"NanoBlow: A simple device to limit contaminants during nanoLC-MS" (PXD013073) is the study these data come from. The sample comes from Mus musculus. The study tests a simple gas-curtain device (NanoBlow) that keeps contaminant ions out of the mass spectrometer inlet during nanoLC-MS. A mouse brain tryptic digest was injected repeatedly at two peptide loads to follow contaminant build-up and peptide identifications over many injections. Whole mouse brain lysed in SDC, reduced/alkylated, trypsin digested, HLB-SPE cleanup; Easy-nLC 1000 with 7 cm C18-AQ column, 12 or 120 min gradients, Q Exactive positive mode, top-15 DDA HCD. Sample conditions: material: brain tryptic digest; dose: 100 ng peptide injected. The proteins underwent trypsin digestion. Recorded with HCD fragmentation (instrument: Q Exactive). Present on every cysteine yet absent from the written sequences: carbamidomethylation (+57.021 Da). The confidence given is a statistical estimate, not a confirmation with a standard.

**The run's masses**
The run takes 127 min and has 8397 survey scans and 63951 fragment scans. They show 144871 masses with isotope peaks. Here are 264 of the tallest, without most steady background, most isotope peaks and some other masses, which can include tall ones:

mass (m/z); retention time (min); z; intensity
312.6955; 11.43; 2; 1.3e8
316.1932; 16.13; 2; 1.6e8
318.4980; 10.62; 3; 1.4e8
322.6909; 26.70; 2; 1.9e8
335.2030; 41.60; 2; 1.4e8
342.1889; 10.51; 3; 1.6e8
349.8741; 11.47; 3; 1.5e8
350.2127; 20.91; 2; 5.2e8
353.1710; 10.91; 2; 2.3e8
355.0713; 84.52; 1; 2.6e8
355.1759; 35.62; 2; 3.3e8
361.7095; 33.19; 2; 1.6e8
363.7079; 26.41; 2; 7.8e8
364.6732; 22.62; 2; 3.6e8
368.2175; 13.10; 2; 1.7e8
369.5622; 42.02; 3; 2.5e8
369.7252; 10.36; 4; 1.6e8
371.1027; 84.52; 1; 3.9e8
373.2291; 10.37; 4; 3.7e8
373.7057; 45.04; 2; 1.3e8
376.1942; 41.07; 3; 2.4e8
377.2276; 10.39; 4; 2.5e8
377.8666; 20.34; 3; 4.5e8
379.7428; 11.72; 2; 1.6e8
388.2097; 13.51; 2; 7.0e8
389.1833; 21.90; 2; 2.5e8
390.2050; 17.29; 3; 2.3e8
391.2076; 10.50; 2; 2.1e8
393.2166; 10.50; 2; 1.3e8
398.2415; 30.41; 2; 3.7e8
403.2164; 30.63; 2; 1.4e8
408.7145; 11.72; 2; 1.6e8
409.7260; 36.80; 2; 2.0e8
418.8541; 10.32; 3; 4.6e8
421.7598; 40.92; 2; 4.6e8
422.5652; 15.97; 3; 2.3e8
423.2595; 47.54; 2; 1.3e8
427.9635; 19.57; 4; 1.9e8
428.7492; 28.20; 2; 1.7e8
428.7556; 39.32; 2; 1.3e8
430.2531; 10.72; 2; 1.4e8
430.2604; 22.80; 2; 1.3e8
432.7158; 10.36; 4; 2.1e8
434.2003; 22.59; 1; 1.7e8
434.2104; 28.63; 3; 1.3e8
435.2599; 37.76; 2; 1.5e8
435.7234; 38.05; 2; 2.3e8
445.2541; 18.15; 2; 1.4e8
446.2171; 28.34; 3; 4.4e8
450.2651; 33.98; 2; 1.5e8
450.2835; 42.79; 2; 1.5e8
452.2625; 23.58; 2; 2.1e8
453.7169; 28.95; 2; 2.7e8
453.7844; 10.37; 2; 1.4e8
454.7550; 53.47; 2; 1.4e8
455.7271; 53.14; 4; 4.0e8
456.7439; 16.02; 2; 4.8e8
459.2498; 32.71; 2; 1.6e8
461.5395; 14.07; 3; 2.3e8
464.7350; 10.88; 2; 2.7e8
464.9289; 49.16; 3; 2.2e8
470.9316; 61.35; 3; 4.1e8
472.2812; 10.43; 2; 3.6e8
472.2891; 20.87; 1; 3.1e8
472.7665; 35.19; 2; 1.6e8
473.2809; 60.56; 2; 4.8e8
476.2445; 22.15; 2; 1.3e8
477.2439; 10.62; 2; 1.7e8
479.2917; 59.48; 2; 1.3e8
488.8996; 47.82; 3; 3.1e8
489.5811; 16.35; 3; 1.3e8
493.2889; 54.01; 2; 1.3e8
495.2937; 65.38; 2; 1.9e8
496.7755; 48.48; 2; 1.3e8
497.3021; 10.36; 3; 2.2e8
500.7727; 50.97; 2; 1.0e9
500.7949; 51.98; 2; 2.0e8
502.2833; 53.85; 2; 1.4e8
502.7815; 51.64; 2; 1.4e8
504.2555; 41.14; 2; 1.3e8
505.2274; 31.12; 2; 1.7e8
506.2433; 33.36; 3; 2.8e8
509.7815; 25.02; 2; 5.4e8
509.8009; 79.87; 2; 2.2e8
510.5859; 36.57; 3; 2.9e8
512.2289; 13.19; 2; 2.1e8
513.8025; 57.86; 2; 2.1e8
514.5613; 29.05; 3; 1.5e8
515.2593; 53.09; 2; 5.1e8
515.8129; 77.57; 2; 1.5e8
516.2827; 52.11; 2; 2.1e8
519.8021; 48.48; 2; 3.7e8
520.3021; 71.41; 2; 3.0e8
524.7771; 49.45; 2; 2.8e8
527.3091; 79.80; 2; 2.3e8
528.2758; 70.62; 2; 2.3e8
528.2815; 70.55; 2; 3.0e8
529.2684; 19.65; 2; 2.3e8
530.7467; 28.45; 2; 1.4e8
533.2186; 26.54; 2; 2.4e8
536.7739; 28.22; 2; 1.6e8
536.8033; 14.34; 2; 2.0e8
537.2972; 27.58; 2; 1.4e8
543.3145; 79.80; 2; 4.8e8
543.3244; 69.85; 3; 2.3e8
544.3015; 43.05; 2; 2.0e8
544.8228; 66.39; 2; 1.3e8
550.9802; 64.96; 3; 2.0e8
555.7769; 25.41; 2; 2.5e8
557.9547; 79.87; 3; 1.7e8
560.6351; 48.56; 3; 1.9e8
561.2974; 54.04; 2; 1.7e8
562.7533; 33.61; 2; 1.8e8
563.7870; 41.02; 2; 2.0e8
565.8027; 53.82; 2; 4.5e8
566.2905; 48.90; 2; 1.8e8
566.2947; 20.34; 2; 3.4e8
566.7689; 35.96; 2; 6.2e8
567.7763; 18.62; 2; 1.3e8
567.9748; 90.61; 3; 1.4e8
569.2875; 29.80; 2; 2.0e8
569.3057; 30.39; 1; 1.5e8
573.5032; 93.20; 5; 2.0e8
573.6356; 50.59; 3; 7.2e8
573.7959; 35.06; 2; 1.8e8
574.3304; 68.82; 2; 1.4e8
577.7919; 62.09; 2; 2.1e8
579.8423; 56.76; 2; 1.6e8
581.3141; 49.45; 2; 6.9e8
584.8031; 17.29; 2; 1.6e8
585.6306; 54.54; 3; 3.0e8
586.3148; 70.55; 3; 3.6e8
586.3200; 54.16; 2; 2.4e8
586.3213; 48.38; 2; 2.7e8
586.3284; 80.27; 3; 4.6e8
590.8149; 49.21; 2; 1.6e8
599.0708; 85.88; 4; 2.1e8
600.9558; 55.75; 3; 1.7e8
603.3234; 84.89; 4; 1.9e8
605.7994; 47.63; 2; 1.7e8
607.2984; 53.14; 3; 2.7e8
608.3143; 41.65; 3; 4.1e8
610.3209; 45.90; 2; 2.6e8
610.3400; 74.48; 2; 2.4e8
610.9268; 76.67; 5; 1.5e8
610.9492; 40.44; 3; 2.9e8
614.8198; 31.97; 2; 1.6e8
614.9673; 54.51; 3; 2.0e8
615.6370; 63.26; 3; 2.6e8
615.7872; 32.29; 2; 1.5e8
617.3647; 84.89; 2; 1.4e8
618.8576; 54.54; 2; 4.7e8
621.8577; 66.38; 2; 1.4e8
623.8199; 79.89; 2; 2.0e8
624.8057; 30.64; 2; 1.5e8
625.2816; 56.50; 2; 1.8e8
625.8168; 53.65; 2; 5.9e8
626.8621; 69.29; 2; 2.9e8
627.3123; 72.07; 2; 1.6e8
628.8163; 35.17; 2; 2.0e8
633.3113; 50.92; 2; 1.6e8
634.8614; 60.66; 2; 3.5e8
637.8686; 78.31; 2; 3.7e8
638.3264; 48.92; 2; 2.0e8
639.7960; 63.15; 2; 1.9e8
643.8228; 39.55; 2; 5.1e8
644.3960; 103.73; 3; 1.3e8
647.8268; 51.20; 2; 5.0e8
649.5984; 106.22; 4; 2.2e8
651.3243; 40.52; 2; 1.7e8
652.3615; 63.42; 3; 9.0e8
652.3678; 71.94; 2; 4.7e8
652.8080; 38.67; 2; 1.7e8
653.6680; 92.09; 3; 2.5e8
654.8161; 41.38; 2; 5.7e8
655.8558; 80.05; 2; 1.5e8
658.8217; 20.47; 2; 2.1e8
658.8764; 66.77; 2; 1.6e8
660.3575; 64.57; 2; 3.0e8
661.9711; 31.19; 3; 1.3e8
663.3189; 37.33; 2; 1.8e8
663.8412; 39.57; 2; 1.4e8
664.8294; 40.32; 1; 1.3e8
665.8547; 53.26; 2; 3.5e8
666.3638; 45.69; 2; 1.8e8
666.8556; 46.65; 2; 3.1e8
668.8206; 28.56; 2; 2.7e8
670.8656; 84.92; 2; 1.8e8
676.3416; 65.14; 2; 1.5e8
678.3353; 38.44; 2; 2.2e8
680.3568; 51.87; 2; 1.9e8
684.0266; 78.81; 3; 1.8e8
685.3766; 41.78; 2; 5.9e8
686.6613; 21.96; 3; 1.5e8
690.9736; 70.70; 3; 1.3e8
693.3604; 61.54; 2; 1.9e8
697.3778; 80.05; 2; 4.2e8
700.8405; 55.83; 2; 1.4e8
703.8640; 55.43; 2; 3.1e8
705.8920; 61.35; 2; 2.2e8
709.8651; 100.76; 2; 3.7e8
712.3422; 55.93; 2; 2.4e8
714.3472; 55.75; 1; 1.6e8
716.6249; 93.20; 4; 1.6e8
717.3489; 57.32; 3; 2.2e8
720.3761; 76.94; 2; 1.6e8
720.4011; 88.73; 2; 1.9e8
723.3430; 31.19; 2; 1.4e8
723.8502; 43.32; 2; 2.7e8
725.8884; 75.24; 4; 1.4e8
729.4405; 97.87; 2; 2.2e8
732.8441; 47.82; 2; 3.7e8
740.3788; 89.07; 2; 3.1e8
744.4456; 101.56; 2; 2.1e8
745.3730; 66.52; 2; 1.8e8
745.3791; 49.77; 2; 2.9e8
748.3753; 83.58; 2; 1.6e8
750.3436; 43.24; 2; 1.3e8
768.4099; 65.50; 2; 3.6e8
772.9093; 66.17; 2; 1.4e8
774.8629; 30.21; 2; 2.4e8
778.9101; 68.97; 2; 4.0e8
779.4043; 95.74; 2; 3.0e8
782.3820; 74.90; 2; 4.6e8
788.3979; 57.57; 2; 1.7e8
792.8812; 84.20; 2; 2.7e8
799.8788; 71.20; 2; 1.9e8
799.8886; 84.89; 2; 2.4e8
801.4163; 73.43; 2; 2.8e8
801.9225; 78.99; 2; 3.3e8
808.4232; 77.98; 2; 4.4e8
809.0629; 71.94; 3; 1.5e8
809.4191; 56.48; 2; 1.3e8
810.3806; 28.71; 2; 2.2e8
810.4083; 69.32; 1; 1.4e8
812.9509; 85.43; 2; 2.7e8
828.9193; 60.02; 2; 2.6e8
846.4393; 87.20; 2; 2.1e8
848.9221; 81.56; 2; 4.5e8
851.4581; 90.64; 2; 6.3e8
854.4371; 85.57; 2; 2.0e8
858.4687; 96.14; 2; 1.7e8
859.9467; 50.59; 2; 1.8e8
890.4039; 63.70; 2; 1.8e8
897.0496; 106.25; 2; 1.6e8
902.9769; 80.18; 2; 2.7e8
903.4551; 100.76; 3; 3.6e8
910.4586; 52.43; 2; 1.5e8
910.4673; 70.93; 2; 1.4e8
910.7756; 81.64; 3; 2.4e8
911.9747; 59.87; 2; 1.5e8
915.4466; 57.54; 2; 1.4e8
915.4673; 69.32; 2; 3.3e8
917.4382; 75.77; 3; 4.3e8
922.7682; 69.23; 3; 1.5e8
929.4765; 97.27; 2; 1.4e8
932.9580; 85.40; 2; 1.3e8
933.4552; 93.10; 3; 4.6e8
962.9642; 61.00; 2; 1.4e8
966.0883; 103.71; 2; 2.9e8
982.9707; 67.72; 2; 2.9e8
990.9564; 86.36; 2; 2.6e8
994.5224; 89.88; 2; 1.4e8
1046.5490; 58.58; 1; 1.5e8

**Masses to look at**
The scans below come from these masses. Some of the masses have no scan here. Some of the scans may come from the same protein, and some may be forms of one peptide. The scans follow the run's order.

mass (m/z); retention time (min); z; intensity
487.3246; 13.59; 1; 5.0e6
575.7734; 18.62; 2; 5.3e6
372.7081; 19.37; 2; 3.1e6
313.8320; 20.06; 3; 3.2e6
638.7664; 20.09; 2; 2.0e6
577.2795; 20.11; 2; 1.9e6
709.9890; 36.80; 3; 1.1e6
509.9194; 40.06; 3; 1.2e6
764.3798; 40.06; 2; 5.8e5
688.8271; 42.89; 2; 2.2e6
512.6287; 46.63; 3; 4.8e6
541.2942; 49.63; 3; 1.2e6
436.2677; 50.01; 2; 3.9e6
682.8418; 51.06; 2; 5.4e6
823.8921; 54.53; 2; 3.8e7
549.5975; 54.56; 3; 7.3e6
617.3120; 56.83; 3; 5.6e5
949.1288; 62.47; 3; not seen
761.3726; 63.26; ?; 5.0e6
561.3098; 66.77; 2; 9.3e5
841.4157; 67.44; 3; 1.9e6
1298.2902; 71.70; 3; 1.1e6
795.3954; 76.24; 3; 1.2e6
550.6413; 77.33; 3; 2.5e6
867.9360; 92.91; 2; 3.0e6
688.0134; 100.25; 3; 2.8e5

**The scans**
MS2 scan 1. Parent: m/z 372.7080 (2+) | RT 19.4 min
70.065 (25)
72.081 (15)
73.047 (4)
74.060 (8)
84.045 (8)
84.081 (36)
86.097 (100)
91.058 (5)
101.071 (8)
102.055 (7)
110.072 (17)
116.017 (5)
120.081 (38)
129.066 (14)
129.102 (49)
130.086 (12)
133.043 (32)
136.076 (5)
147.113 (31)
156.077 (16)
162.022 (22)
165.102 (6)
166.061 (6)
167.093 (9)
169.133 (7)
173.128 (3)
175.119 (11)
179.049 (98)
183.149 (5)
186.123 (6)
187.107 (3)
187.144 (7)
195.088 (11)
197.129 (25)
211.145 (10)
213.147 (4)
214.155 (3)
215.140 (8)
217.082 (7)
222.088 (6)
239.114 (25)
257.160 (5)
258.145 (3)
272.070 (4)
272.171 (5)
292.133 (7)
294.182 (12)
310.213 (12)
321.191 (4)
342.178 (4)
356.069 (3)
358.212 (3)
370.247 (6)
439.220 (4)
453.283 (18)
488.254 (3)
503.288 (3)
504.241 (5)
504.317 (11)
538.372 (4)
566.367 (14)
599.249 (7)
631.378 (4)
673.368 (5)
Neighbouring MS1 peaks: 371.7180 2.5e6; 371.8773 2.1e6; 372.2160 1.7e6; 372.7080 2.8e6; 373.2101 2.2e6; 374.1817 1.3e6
Peak annotations:
179.049	y1
292.133	y2
488.254	y4
673.368	y6
129.066	b2
257.160	b3
453.283	b5
566.367	b6
101.071	a2
538.372	a6
310.213	int PVI
70.065	imm(P)
72.081	imm(V)
84.081	imm(K-NH3)
86.097	imm(L/I)
133.043	imm(C(cam))
Best candidate: AGKPVIC - 0.90

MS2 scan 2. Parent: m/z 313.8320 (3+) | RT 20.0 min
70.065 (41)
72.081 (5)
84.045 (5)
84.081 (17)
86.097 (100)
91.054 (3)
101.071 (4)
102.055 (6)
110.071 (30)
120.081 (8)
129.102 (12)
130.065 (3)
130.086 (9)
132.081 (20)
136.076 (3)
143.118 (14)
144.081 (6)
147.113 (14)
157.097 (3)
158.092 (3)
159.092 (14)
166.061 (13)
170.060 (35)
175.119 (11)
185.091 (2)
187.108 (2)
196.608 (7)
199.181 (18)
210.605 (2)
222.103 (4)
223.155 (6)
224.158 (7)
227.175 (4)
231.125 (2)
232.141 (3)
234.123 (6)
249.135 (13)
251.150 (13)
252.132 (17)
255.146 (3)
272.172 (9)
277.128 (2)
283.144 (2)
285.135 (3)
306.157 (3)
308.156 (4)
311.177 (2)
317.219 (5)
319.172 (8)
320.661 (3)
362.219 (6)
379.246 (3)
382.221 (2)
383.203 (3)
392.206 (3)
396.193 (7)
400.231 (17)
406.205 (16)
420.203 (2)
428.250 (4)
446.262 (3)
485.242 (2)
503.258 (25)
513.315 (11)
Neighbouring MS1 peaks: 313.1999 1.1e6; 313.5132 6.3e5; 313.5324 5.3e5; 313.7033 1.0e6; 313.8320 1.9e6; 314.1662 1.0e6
Peak annotations:
175.119	y1
232.141	y2
319.172	y3
406.205	y4
503.258	y5
252.132	y5^2
320.661	y6^2
158.092	y1-NH3
485.242	y5-H2O
308.156	precursor-NH3^3
157.097	int PS-CO
185.091	int PS
223.155	int IH-CO
251.150	int IH
70.065	imm(P)
86.097	imm(L/I)
110.071	imm(H)
159.092	imm(W)
Best candidate: WIHPSSGR - 0.99

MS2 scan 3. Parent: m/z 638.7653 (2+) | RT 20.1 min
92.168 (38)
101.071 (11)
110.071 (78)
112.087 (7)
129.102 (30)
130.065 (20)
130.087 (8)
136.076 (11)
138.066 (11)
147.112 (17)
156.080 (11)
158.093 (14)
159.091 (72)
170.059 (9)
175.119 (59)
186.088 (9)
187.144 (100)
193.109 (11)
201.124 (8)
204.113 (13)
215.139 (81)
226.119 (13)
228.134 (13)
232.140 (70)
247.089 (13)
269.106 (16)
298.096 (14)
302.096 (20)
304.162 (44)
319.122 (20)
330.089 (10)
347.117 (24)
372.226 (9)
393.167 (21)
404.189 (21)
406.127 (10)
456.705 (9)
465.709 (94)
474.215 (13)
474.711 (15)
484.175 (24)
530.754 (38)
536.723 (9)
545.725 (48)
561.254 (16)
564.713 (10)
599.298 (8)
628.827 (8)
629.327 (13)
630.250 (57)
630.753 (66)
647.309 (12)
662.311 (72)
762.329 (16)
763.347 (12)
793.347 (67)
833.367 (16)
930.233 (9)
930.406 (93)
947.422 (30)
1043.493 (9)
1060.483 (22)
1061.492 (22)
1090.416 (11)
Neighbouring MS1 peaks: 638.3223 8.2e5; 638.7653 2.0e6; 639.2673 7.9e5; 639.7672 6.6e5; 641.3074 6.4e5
Peak annotations:
175.119	y1
304.162	y2
662.311	y5
793.347	y6
930.406	y7
465.709	y7^2
545.725	y8^2
347.117	b2
484.175	b3
158.093	y1-NH3
456.705	y7-H2O^2
536.723	y8-H2O^2
319.122	a2
630.250	precursor-NH3^2
269.106	int HM
298.096	int CH
101.071	imm(Q)
110.071	imm(H)
112.087	imm(R-NH3)
159.091	imm(W)
630.753	precursor-NH3^2+i
Best candidate: WCHMTQEER - 0.99
Likely also present: TIINADKDGDGR (2+), giving b2 215.139, y2 232.140, y4 404.189, y6 647.309, y9 947.422, b10 1043.493

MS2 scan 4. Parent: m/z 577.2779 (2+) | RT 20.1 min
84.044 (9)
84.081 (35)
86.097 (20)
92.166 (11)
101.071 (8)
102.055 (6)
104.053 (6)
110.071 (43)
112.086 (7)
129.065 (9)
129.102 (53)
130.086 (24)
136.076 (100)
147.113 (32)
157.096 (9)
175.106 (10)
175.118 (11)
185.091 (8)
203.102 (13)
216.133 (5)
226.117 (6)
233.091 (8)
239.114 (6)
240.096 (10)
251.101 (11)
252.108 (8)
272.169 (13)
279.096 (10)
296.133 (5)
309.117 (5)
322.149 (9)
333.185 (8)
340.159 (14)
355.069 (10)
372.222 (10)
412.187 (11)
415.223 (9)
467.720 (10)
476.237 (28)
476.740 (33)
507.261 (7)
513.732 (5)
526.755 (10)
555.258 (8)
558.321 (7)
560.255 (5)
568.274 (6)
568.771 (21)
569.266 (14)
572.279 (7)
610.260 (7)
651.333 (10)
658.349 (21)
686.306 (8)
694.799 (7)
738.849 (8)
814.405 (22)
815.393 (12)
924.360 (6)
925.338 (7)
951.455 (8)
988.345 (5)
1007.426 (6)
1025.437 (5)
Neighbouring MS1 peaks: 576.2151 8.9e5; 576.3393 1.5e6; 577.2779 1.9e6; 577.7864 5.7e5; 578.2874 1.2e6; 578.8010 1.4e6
Peak annotations:
147.113	y1
507.261	y4
526.755	y9^2
1007.426	b9
129.102	y1-H2O
130.086	y1-NH3
568.274	precursor-H2O^2
84.044	imm(E-H2O)
84.081	imm(K-NH3)
101.071	imm(Q)
102.055	imm(E)
104.053	imm(M)
Best candidate: TGAECKQTMK - 0.45

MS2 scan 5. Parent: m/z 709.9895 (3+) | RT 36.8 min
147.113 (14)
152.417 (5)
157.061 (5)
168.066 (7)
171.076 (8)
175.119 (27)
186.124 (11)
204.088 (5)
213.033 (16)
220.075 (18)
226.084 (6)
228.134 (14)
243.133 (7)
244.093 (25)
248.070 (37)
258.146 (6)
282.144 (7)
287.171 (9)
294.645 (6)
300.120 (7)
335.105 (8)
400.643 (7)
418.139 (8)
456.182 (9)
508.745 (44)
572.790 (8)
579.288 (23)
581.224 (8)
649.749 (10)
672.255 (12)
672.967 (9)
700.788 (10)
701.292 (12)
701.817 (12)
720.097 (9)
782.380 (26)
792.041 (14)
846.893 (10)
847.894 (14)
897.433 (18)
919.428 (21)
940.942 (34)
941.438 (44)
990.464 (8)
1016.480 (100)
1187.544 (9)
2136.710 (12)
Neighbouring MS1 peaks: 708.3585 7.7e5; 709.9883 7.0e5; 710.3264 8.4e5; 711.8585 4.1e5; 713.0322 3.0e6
Peak annotations:
175.119	y1
579.288	y5
919.428	y8
1016.480	y9
508.745	y9^2
572.790	y10^2
782.380	y14^2
897.433	y16^2
940.942	y17^2
248.070	b2
335.105	b3
418.139	b4-H2O
220.075	a2
186.124	int GK
244.093	int QD
287.171	int TGK
300.120	int DSP
941.438	y17^2+i
Best candidate: SCSTEFNTGKPPQDSPYGR - 0.99

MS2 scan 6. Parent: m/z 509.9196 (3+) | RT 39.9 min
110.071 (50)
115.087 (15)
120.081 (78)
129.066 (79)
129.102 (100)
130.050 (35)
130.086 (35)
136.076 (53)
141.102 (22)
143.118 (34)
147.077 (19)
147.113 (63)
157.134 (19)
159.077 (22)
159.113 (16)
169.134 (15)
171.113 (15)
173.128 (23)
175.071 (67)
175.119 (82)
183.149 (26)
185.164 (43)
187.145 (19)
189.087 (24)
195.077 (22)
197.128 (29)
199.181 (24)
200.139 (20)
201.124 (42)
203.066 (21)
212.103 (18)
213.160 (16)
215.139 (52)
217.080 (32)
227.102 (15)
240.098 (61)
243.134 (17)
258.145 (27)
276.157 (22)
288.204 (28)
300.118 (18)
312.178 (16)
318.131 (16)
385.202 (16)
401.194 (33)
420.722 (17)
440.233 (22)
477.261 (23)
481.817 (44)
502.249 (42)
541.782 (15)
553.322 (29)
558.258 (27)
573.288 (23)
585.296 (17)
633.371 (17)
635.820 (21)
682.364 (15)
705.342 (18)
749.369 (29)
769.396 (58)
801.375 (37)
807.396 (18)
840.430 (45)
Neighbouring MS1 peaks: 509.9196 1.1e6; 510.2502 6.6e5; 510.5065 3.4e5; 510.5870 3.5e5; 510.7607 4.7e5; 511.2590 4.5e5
Peak annotations:
175.119	y1
312.178	y2
440.233	y3
553.322	y4
682.364	y5
769.396	y6
385.202	y6^2
840.430	y7
420.722	y7^2
477.261	y8^2
541.782	y9^2
585.296	y10^2
635.820	y11^2
240.098	b2-H2O
300.118	int TSE-H2O
318.131	int TSE
110.071	imm(H)
Best candidate: EQTSELASELQHR - 0.99

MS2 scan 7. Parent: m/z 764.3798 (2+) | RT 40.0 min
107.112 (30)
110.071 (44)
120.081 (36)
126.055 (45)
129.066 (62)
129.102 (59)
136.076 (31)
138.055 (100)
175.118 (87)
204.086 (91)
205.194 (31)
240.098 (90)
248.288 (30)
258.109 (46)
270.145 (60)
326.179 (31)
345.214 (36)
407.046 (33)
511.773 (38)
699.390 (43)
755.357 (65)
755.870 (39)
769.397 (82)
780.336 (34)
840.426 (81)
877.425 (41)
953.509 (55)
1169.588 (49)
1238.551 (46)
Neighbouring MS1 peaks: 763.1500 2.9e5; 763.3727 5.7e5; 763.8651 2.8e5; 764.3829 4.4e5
The same neutral mass as scan 6, in a different charge state and at about the same time. The peaks in common include that scan's y1, y6 and y7.
Peak annotations:
175.118	y1
769.397	y6
840.426	y7
953.509	y8
1169.588	y10
258.109	b2
240.098	b2-H2O
755.357	precursor-H2O^2
755.870	precursor-NH3^2
110.071	imm(H)
Best candidate: EQTSELASELQHR - 0.99

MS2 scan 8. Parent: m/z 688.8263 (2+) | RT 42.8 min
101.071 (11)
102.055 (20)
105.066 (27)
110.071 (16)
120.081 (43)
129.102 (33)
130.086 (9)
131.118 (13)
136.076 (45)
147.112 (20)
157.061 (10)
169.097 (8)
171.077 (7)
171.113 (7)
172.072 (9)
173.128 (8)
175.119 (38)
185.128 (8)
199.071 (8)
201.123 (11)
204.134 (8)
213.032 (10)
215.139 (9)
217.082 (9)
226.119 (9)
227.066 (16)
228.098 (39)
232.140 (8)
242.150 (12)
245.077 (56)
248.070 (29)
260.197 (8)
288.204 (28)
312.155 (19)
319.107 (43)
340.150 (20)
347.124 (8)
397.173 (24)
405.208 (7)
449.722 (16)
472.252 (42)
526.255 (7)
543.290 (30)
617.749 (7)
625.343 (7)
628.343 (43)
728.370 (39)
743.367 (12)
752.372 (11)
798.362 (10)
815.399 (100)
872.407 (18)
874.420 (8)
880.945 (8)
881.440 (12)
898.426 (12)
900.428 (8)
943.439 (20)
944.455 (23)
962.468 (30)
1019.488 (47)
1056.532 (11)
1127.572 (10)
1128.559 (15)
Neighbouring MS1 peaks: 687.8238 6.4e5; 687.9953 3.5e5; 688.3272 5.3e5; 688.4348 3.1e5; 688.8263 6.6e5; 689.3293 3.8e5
Peak annotations:
175.119	y1
472.252	y4
543.290	y5
728.370	y7
815.399	y8
962.468	y9
1019.488	y10
245.077	b2
944.455	y9-H2O
227.066	b2-H2O
340.150	b3-H2O
397.173	b4-H2O
102.055	a1
217.082	a2
169.097	int AP
171.113	int LG
101.071	imm(Q)
120.081	imm(F)
Best candidate: EDLGFSGQAPAER - 0.99

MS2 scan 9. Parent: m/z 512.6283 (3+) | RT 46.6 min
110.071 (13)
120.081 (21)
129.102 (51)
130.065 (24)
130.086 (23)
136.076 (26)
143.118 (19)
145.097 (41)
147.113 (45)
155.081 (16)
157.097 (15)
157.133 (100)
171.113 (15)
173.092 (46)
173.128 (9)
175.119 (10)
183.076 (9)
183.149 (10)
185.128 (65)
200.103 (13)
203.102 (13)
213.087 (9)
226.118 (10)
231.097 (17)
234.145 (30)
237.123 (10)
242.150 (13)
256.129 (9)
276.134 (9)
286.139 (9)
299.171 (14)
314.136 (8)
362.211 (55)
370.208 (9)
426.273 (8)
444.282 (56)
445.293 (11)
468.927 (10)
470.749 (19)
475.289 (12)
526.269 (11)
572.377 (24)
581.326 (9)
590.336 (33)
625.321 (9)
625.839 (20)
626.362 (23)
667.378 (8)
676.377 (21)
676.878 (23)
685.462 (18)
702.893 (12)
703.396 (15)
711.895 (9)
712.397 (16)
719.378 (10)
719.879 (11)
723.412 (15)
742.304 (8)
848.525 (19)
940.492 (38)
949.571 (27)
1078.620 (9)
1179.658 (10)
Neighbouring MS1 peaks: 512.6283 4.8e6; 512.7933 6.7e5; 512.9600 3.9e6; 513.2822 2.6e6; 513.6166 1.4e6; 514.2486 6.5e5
Peak annotations:
147.113	y1
234.145	y2
444.282	y4
572.377	y5
685.462	y6
848.525	y7
949.571	y8
475.289	y8^2
1078.620	y9
1179.658	y10
590.336	y10^2
676.377	y12^2
711.895	y13^2
185.128	b2
129.102	y1-H2O
130.086	y1-NH3
426.273	y4-H2O
581.326	y10-H2O^2
667.378	y12-H2O^2
702.893	y13-H2O^2
157.133	a2
145.097	int AT-CO
155.081	int AT-H2O
173.092	int AT
203.102	int TE-CO
213.087	int TE-H2O
231.097	int TE
136.076	imm(Y)
676.878	y12^2+i
703.396	y13-H2O^2+i
Best candidate: LATATETYIKPISK - 0.99

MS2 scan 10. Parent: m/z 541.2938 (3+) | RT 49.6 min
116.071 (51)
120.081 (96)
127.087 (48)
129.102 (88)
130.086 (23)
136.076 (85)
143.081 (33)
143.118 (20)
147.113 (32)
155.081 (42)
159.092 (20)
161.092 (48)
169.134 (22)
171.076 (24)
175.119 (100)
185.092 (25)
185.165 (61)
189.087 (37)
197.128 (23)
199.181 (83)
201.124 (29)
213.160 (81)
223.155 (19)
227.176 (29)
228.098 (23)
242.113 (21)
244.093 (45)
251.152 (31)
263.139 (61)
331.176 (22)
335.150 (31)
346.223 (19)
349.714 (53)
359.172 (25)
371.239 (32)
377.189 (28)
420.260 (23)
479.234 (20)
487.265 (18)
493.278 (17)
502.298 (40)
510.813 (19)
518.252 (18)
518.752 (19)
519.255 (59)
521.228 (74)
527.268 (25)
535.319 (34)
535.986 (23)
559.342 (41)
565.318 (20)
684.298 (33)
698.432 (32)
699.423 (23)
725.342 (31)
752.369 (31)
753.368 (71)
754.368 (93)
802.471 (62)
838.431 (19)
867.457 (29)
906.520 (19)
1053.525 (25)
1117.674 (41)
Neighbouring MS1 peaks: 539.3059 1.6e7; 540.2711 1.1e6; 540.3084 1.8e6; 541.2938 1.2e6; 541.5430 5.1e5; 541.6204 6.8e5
Peak annotations:
175.119	y1
371.239	y3
565.318	y5
725.342	y6
838.431	y7
1053.525	y9
527.268	y9^2
227.176	b2
518.252	y9-H2O^2
518.752	y9-NH3^2
199.181	a2
Best candidate: LLDQVNTICGHPVR - 0.99

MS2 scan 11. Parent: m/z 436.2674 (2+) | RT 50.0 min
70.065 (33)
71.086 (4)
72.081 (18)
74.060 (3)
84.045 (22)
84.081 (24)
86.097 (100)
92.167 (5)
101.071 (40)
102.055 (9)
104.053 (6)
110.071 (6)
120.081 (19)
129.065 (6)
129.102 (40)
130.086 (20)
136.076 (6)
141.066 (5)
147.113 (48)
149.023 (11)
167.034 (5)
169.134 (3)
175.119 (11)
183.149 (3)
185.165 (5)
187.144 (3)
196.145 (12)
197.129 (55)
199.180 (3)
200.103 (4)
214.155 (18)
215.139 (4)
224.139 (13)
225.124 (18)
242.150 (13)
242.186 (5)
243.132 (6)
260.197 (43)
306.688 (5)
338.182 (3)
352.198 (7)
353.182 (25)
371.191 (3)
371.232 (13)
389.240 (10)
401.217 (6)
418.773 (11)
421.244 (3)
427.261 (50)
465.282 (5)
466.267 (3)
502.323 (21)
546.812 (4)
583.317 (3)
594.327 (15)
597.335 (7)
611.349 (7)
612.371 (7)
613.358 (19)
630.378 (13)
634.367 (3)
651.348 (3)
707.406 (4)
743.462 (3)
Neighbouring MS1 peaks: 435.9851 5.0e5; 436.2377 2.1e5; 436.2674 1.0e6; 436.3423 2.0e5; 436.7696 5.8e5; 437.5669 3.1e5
Peak annotations:
147.113	y1
260.197	y2
389.240	y3
502.323	y4
630.378	y5
743.462	y6
242.150	b2
129.102	y1-H2O
130.086	y1-NH3
242.186	y2-H2O
371.232	y3-H2O
612.371	y5-H2O
613.358	y5-NH3
306.688	y5-H2O^2
224.139	b2-H2O
225.124	b2-NH3
352.198	b3-H2O
353.182	b3-NH3
465.282	b4-H2O
466.267	b4-NH3
594.327	b5-H2O
707.406	b6-H2O
101.071	a1
214.155	a2
427.261	precursor-H2O^2
215.139	int LE-CO
243.132	int LE
371.191	int QLE
84.045	imm(E-H2O)
84.081	imm(K-NH3)
86.097	imm(L/I)
102.055	imm(E)
Best candidate: QLQLELK - 0.99

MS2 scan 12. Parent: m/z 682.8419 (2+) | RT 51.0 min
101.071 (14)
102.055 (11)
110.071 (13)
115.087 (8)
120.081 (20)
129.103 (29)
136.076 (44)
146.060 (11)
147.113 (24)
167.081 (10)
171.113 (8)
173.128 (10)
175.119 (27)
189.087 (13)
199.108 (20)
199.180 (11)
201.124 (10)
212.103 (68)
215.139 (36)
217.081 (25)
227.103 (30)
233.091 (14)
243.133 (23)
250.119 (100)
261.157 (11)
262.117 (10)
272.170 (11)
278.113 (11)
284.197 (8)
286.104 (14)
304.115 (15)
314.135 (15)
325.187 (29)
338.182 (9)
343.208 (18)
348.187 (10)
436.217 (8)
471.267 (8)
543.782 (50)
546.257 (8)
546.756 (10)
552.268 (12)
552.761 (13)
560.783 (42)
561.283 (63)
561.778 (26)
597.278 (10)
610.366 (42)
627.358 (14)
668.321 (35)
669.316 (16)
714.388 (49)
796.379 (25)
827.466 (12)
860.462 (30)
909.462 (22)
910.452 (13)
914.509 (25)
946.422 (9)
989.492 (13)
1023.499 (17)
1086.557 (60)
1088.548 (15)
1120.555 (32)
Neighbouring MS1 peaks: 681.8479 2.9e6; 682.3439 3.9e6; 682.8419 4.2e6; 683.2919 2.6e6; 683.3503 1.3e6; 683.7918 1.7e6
Peak annotations:
175.119	y1
343.208	y3
471.267	y4
627.358	y6
714.388	y7
827.466	y8
914.509	y9
217.081	b2
304.115	b3
286.104	b3-H2O
189.087	a2
101.071	imm(Q)
102.055	imm(E)
120.081	imm(F)
Best candidate: SESFSISGVQPAR - 0.99

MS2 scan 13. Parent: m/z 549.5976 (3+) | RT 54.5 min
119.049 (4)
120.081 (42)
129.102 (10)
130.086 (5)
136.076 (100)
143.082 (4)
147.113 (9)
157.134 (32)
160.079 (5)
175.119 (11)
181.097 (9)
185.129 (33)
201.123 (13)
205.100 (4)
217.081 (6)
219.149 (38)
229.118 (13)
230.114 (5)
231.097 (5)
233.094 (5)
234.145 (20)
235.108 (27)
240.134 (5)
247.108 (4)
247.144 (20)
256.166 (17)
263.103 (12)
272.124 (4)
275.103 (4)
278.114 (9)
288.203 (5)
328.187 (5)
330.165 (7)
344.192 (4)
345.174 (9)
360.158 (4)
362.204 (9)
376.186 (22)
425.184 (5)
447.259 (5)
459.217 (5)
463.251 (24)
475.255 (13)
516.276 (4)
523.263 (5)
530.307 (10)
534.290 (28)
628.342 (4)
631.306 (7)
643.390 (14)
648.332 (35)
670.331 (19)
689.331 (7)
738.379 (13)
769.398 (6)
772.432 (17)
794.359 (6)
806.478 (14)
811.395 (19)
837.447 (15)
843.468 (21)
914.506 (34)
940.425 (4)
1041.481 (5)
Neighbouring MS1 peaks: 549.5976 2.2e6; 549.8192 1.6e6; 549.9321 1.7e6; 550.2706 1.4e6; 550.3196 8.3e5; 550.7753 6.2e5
Peak annotations:
147.113	y1
234.145	y2
362.204	y3
463.251	y4
534.290	y5
648.332	y6
811.395	y7
1041.481	y9
247.144	b2
376.186	b3
475.255	b4
129.102	y1-H2O
130.086	y1-NH3
344.192	y3-H2O
345.174	y3-NH3
516.276	y5-H2O
631.306	y6-NH3
689.331	b6-H2O
219.149	a2
447.259	a4
201.123	int VE-CO
205.100	int MT-CO
229.118	int VE
230.114	int TQ
231.097	int TE
233.094	int MT
278.114	int YN
328.187	int VEV
360.158	int EVM
120.081	imm(F)
136.076	imm(Y)
Best candidate: FVEVMTEYNATQSK - 0.99
Likely also present: ALAAELNQLR (2+), giving y1 175.119, b2 185.129, b3 256.166, y2 288.203, y4 530.307, y5 643.390, y6 772.432, y7 843.468, y8 914.506

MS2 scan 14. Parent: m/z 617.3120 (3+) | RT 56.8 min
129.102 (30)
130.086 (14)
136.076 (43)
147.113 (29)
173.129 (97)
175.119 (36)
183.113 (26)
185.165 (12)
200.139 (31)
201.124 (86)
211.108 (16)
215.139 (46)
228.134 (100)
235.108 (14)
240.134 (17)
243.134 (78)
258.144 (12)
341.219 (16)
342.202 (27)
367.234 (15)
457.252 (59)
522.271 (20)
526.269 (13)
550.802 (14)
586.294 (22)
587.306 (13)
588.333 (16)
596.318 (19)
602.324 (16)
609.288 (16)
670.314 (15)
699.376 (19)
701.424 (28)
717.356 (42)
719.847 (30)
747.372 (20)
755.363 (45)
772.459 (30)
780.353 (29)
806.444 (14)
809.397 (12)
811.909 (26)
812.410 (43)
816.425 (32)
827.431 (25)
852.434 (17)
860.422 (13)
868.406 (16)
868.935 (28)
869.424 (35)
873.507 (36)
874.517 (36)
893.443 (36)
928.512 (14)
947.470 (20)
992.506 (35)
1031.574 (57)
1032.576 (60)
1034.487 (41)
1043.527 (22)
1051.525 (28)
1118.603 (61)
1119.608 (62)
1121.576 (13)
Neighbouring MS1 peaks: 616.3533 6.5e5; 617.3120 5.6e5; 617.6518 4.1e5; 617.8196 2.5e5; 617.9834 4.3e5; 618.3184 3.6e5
Peak annotations:
175.119	y1
457.252	y4
586.294	y5
699.376	y6
827.431	y7
1051.525	y9
526.269	y9^2
719.847	y12^2
755.363	y13^2
811.909	y14^2
868.935	y15^2
228.134	b2
341.219	b3
947.470	y8-NH3
1034.487	y9-NH3
860.422	y15-NH3^2
211.108	b2-NH3
869.424	b8-NH3
200.139	a2
812.410	y14^2+i
Best candidate: INLANCISHQIEPANR - 0.90
Likely also present: IEVIEIM(ox)TDR (2+), giving b2 243.134, b3 342.202, y6 780.353, y7 893.443, y8 992.506

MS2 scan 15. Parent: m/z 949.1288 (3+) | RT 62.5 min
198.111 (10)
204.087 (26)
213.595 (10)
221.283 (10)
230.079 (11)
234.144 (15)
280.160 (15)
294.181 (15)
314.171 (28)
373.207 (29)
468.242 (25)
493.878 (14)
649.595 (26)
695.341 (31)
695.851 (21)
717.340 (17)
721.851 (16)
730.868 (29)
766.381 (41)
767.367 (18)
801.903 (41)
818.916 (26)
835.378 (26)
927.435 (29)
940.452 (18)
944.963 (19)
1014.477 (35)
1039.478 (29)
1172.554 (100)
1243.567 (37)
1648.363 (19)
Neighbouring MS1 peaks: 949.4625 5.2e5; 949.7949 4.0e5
Peak annotations:
234.144	y2
468.242	y4
927.435	y9
1014.477	y10
1172.554	y12
1243.567	y13
1039.478	b9
695.341	b13^2
730.868	b14^2
766.381	b15^2
801.903	b16^2
373.207	b7-H2O^2
721.851	b14-H2O^2
294.181	int PPV
Best candidate: TSLPQHVM(ox)EPPVGAAAAGTSGSSLDSFSK - 0.90

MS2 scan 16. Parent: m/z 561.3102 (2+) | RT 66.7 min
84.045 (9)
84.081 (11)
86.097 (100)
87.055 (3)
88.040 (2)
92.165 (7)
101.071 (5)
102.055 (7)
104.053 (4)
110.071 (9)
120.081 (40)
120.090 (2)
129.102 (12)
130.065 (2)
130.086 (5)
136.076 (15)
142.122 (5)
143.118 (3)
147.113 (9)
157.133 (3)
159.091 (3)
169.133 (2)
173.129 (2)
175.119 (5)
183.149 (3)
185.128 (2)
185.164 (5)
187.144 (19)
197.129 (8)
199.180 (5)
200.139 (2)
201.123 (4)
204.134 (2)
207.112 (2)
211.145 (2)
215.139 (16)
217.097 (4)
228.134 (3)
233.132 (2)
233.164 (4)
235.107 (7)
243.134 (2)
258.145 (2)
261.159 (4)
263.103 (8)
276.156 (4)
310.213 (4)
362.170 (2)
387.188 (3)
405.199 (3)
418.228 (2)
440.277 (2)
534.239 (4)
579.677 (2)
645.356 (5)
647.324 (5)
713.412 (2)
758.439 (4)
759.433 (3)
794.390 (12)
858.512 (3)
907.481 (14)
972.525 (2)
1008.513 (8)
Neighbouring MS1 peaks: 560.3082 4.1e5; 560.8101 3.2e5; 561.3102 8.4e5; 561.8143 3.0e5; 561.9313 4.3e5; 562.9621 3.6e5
Peak annotations:
147.113	y1
276.156	y2
405.199	y3
534.239	y4
647.324	y5
794.390	y6
907.481	y7
1008.513	y8
215.139	b2
129.102	y1-H2O
130.086	y1-NH3
258.145	y2-H2O
387.188	y3-H2O
197.129	b2-H2O
310.213	b3-H2O
187.144	a2
233.164	int LF-CO
243.134	int LE
261.159	int LF
84.045	imm(E-H2O)
84.081	imm(K-NH3)
86.097	imm(L/I)
102.055	imm(E)
120.081	imm(F)
Best candidate: ITLFLEEEK - 0.99

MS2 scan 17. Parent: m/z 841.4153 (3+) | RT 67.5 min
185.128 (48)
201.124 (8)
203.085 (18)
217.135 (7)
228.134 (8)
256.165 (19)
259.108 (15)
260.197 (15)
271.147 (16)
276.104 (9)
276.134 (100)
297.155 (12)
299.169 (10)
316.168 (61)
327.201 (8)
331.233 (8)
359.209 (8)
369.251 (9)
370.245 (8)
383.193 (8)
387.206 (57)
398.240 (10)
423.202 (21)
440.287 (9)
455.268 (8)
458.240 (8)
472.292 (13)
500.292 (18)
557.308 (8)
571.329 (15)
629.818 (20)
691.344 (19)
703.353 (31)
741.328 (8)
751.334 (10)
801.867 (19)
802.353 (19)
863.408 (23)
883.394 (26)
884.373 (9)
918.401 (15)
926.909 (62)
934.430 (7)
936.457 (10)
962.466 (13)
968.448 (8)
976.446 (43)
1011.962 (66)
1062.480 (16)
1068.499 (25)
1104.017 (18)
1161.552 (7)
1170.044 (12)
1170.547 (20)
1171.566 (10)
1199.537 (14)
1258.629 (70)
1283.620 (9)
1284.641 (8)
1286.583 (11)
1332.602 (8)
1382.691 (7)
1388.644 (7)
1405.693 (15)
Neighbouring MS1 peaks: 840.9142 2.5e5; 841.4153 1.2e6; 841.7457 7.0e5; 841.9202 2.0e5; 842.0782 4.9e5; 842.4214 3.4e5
Peak annotations:
260.197	y2
331.233	y3
691.344	y6
934.430	y8
1062.480	y9
1199.537	y10
1286.583	y11
751.334	y13^2
801.867	y14^2
883.394	y15^2
926.909	y16^2
976.446	y17^2
1011.962	y18^2
1068.499	y19^2
1104.017	y20^2
185.128	b2
316.168	b3
387.206	b4
500.292	b5
571.329	b6
918.401	y16-NH3^2
359.209	a4
472.292	a5
203.085	int MA
256.165	int ALA
Best candidate: ALMALAVSYTNTSHQQDACEALK - 0.99

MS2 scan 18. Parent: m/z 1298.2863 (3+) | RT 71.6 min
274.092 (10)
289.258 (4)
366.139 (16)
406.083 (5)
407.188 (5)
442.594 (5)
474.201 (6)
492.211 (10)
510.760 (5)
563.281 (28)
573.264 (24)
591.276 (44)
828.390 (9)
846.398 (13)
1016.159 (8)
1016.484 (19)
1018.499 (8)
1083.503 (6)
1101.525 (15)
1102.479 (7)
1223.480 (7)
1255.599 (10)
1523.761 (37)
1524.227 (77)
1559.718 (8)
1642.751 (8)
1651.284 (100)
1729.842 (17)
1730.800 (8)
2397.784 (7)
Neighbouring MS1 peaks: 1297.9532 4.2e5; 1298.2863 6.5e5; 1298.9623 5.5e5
Peak annotations:
1083.503	y21^2
1255.599	y25^2
1524.227	y30^2
1559.718	y31^2
1729.842	y35^2
492.211	b5
591.276	b6
846.398	b9
1642.751	y33-H2O^2
474.201	b5-H2O
573.264	b6-H2O
828.390	b9-H2O
563.281	a6
Best candidate: SPSYGVPSAPPTLEGSAEEPFPGGGEGPRPGPSSEQLN(deam)R - 0.20; SPSYGVPSAPPTLEGSAEEPFPGGGEGPRPGPSSEQ(deam)LNR - 0.10; SPSYGVPSAPPTLEGSAEEPFPGGGEGPRPGPSSEQLNR with an M+1 precursor - 0.10

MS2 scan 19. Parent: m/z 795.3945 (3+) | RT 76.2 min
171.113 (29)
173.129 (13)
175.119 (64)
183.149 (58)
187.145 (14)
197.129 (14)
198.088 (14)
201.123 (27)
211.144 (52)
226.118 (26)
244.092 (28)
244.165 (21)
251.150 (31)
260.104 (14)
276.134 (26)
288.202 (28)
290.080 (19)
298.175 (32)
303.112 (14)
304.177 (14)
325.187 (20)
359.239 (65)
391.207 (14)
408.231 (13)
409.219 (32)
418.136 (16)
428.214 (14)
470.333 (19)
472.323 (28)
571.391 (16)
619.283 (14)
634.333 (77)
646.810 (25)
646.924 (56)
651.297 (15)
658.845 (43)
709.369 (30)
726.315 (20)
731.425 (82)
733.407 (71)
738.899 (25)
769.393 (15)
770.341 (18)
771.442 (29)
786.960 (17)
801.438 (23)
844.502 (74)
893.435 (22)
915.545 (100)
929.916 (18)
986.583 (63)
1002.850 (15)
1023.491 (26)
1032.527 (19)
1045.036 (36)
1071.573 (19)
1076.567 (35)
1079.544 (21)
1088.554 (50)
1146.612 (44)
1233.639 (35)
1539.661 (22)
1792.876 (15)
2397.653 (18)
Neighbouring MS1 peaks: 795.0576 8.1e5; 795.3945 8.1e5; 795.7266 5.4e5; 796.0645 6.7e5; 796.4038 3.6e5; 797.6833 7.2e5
Peak annotations:
175.119	y1
288.202	y2
359.239	y3
472.323	y4
571.391	y5
731.425	y6
844.502	y7
915.545	y8
986.583	y9
1146.612	y10
1233.639	y11
251.150	b2
409.219	b4
634.333	b6
733.407	b7
893.435	b8
619.283	b11^2
1539.661	b14
770.341	b14^2
304.177	b3-H2O
391.207	b4-H2O
726.315	b13-NH3^2
226.118	int PQ
260.104	int VC
290.080	int CE
303.112	int CAA
325.187	int PQV
418.136	int CEQ
Best candidate: HLASPQVCEQSCAALCVLALR with an M+1 precursor - 0.99

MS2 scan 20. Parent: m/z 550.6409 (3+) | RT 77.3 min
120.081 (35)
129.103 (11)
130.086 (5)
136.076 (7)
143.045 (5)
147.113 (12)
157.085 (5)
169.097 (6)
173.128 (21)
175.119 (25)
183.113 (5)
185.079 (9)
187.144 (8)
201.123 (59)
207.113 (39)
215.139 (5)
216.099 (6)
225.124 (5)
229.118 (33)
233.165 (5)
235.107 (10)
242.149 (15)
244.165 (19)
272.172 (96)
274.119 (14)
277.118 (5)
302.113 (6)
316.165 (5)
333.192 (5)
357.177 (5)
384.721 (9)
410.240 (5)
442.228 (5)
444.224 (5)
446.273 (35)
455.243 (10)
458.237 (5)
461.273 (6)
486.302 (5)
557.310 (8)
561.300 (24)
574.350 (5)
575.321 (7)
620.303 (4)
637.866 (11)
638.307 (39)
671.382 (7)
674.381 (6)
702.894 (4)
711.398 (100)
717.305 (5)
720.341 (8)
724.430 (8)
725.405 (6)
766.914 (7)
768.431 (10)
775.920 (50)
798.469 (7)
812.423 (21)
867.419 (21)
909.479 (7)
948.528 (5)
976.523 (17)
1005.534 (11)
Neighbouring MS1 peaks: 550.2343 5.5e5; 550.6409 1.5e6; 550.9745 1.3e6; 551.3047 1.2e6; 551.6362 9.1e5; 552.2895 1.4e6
Peak annotations:
175.119	y1
446.273	y4
561.300	y5
674.381	y6
1005.534	y9
637.866	y11^2
711.398	y12^2
775.920	y13^2
229.118	b2
976.523	b8
702.894	y12-NH3^2
766.914	y13-H2O^2
725.405	b6-NH3
812.423	b7-NH3
201.123	a2
948.528	a8
187.144	int TI-CO
207.113	int SF-CO
215.139	int TI
235.107	int SF
277.118	int EF
120.081	imm(F)
Best candidate: VEFLRPSFIDGTIR - 0.99

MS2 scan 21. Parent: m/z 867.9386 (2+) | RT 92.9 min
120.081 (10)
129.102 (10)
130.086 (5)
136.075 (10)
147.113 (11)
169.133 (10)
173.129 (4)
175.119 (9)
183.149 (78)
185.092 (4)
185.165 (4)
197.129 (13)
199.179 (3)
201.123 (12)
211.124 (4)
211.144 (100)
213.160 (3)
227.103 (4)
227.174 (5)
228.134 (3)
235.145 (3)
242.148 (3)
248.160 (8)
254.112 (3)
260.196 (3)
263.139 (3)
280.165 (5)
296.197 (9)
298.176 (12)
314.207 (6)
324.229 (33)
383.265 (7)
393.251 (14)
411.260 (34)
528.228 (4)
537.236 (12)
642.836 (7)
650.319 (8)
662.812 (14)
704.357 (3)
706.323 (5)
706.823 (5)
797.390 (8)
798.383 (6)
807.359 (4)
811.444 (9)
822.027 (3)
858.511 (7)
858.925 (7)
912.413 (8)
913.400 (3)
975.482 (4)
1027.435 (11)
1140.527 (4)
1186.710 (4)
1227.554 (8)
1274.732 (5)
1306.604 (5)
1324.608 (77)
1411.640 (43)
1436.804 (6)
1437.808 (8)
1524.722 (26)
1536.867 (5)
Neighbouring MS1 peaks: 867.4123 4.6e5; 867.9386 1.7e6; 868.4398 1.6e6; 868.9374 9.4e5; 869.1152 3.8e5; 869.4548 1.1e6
Peak annotations:
147.113	y1
248.160	y2
537.236	y4
650.319	y5
797.390	y6
912.413	y7
1027.435	y8
1140.527	y9
1227.554	y10
1324.608	y11
662.812	y11^2
1411.640	y12
706.323	y12^2
1524.722	y13
211.144	b2
324.229	b3
411.260	b4
129.102	y1-H2O
130.086	y1-NH3
1306.604	y11-H2O
393.251	b4-H2O
183.149	a2
383.265	a4
858.925	precursor-H2O^2
173.129	int LS-CO
185.092	int SP
199.179	int LL-CO
201.123	int LS
227.174	int LL
280.165	int LSP-H2O
296.197	int LLS-H2O
298.176	int LSP
314.207	int LLS
528.228	int PSIDD
120.081	imm(F)
706.823	y12^2+i
Best candidate: PLLSPSIDDFLCETK - 0.99

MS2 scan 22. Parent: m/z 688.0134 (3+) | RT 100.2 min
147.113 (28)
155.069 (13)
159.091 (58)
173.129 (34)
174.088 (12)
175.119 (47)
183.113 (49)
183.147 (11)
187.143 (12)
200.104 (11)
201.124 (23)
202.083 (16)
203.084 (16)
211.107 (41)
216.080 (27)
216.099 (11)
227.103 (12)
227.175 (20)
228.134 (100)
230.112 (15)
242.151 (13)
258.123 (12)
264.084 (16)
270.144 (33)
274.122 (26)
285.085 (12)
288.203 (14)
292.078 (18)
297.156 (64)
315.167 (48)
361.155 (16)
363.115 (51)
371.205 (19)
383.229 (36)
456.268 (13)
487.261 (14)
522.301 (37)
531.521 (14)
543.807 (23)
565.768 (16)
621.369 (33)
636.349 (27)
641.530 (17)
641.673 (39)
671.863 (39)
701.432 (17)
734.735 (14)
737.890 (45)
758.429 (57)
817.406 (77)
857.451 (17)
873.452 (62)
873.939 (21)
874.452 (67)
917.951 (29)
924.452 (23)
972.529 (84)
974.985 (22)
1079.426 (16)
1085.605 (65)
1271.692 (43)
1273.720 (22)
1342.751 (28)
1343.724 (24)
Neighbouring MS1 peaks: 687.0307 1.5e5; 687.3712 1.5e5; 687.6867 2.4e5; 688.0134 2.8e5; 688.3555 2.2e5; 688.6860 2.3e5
Peak annotations:
175.119	y1
288.203	y2
522.301	y4
621.369	y5
758.429	y6
873.452	y7
972.529	y8
1085.605	y9
1271.692	y10
636.349	y10^2
1342.751	y11
671.863	y11^2
817.406	y13^2
873.939	y14^2
228.134	b2
315.167	b3
371.205	y6-NH3^2
211.107	b2-NH3
297.156	b3-H2O
173.129	int SL-CO
174.088	int NS-CO
183.113	int SL-H2O
201.124	int SL
202.083	int NS
203.084	int MA
258.123	int AW
264.084	int CM-CO
274.122	int LC
292.078	int CM
361.155	int SLC
363.115	int CMA
159.091	imm(W)
874.452	y7+i
Best candidate: LNSLCMAWLVDHVYAIR with an M+1 precursor - 0.25

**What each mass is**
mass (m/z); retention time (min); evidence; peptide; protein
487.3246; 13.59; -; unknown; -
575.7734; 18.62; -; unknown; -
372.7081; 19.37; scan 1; AGKPVIC; Pkm
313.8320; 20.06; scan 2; WIHPSSGR; Ak4
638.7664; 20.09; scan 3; WCHMTQEER; Kiaa0513
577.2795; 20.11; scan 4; TGAECKQTMK (only a guess); Ptn, if the peptide is right
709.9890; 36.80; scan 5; SCSTEFNTGKPPQDSPYGR; Phyhipl
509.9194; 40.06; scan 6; EQTSELASELQHR; Gripap1
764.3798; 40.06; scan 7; EQTSELASELQHR; Gripap1
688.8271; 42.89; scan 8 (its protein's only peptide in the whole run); EDLGFSGQAPAER; Gpr37 (rests on one peptide)
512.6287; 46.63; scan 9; LATATETYIKPISK; Myo5a
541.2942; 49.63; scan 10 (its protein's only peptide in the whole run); LLDQVNTICGHPVR; Gpc5 (rests on one peptide)
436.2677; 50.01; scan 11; QLQLELK; Coro2b
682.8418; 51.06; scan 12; SESFSISGVQPAR; Tnik
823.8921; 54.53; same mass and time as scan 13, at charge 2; FVEVMTEYNATQSK; Stx1b
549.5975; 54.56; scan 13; FVEVMTEYNATQSK; Stx1b
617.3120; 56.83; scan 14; INLANCISHQIEPANR; Anln
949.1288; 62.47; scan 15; TSLPQHVM(ox)EPPVGAAAAGTSGSSLDSFSK; Prrt3
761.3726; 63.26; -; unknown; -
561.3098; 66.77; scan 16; ITLFLEEEK; Anln
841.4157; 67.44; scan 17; ALMALAVSYTNTSHQQDACEALK; Pex5l
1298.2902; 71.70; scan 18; SPSYGVPSAPPTLEGSAEEPFPGGGEGPRPGPSSEQLN(deam)R (only a guess); Slc25a46, if the peptide is right
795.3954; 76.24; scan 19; HLASPQVCEQSCAALCVLALR with an M+1 precursor; Armc6
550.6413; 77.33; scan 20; VEFLRPSFIDGTIR; Nectin1
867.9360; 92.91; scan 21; PLLSPSIDDFLCETK; Pex5l
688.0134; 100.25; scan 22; LNSLCMAWLVDHVYAIR with an M+1 precursor (only a guess); Ppp2r1a (or a close relative), if the peptide is right

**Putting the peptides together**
- Scans 14 and 16: 2 peptides of Anillin (Anln, Q8K298). These scans cover residues 517-525 and 1029-1044 of its 1121 residues.
- Scans 17 and 21: 2 peptides of PEX5-related protein (Pex5l, Q8C437). These scans cover residues 17-31 and 337-359 of its 567 residues.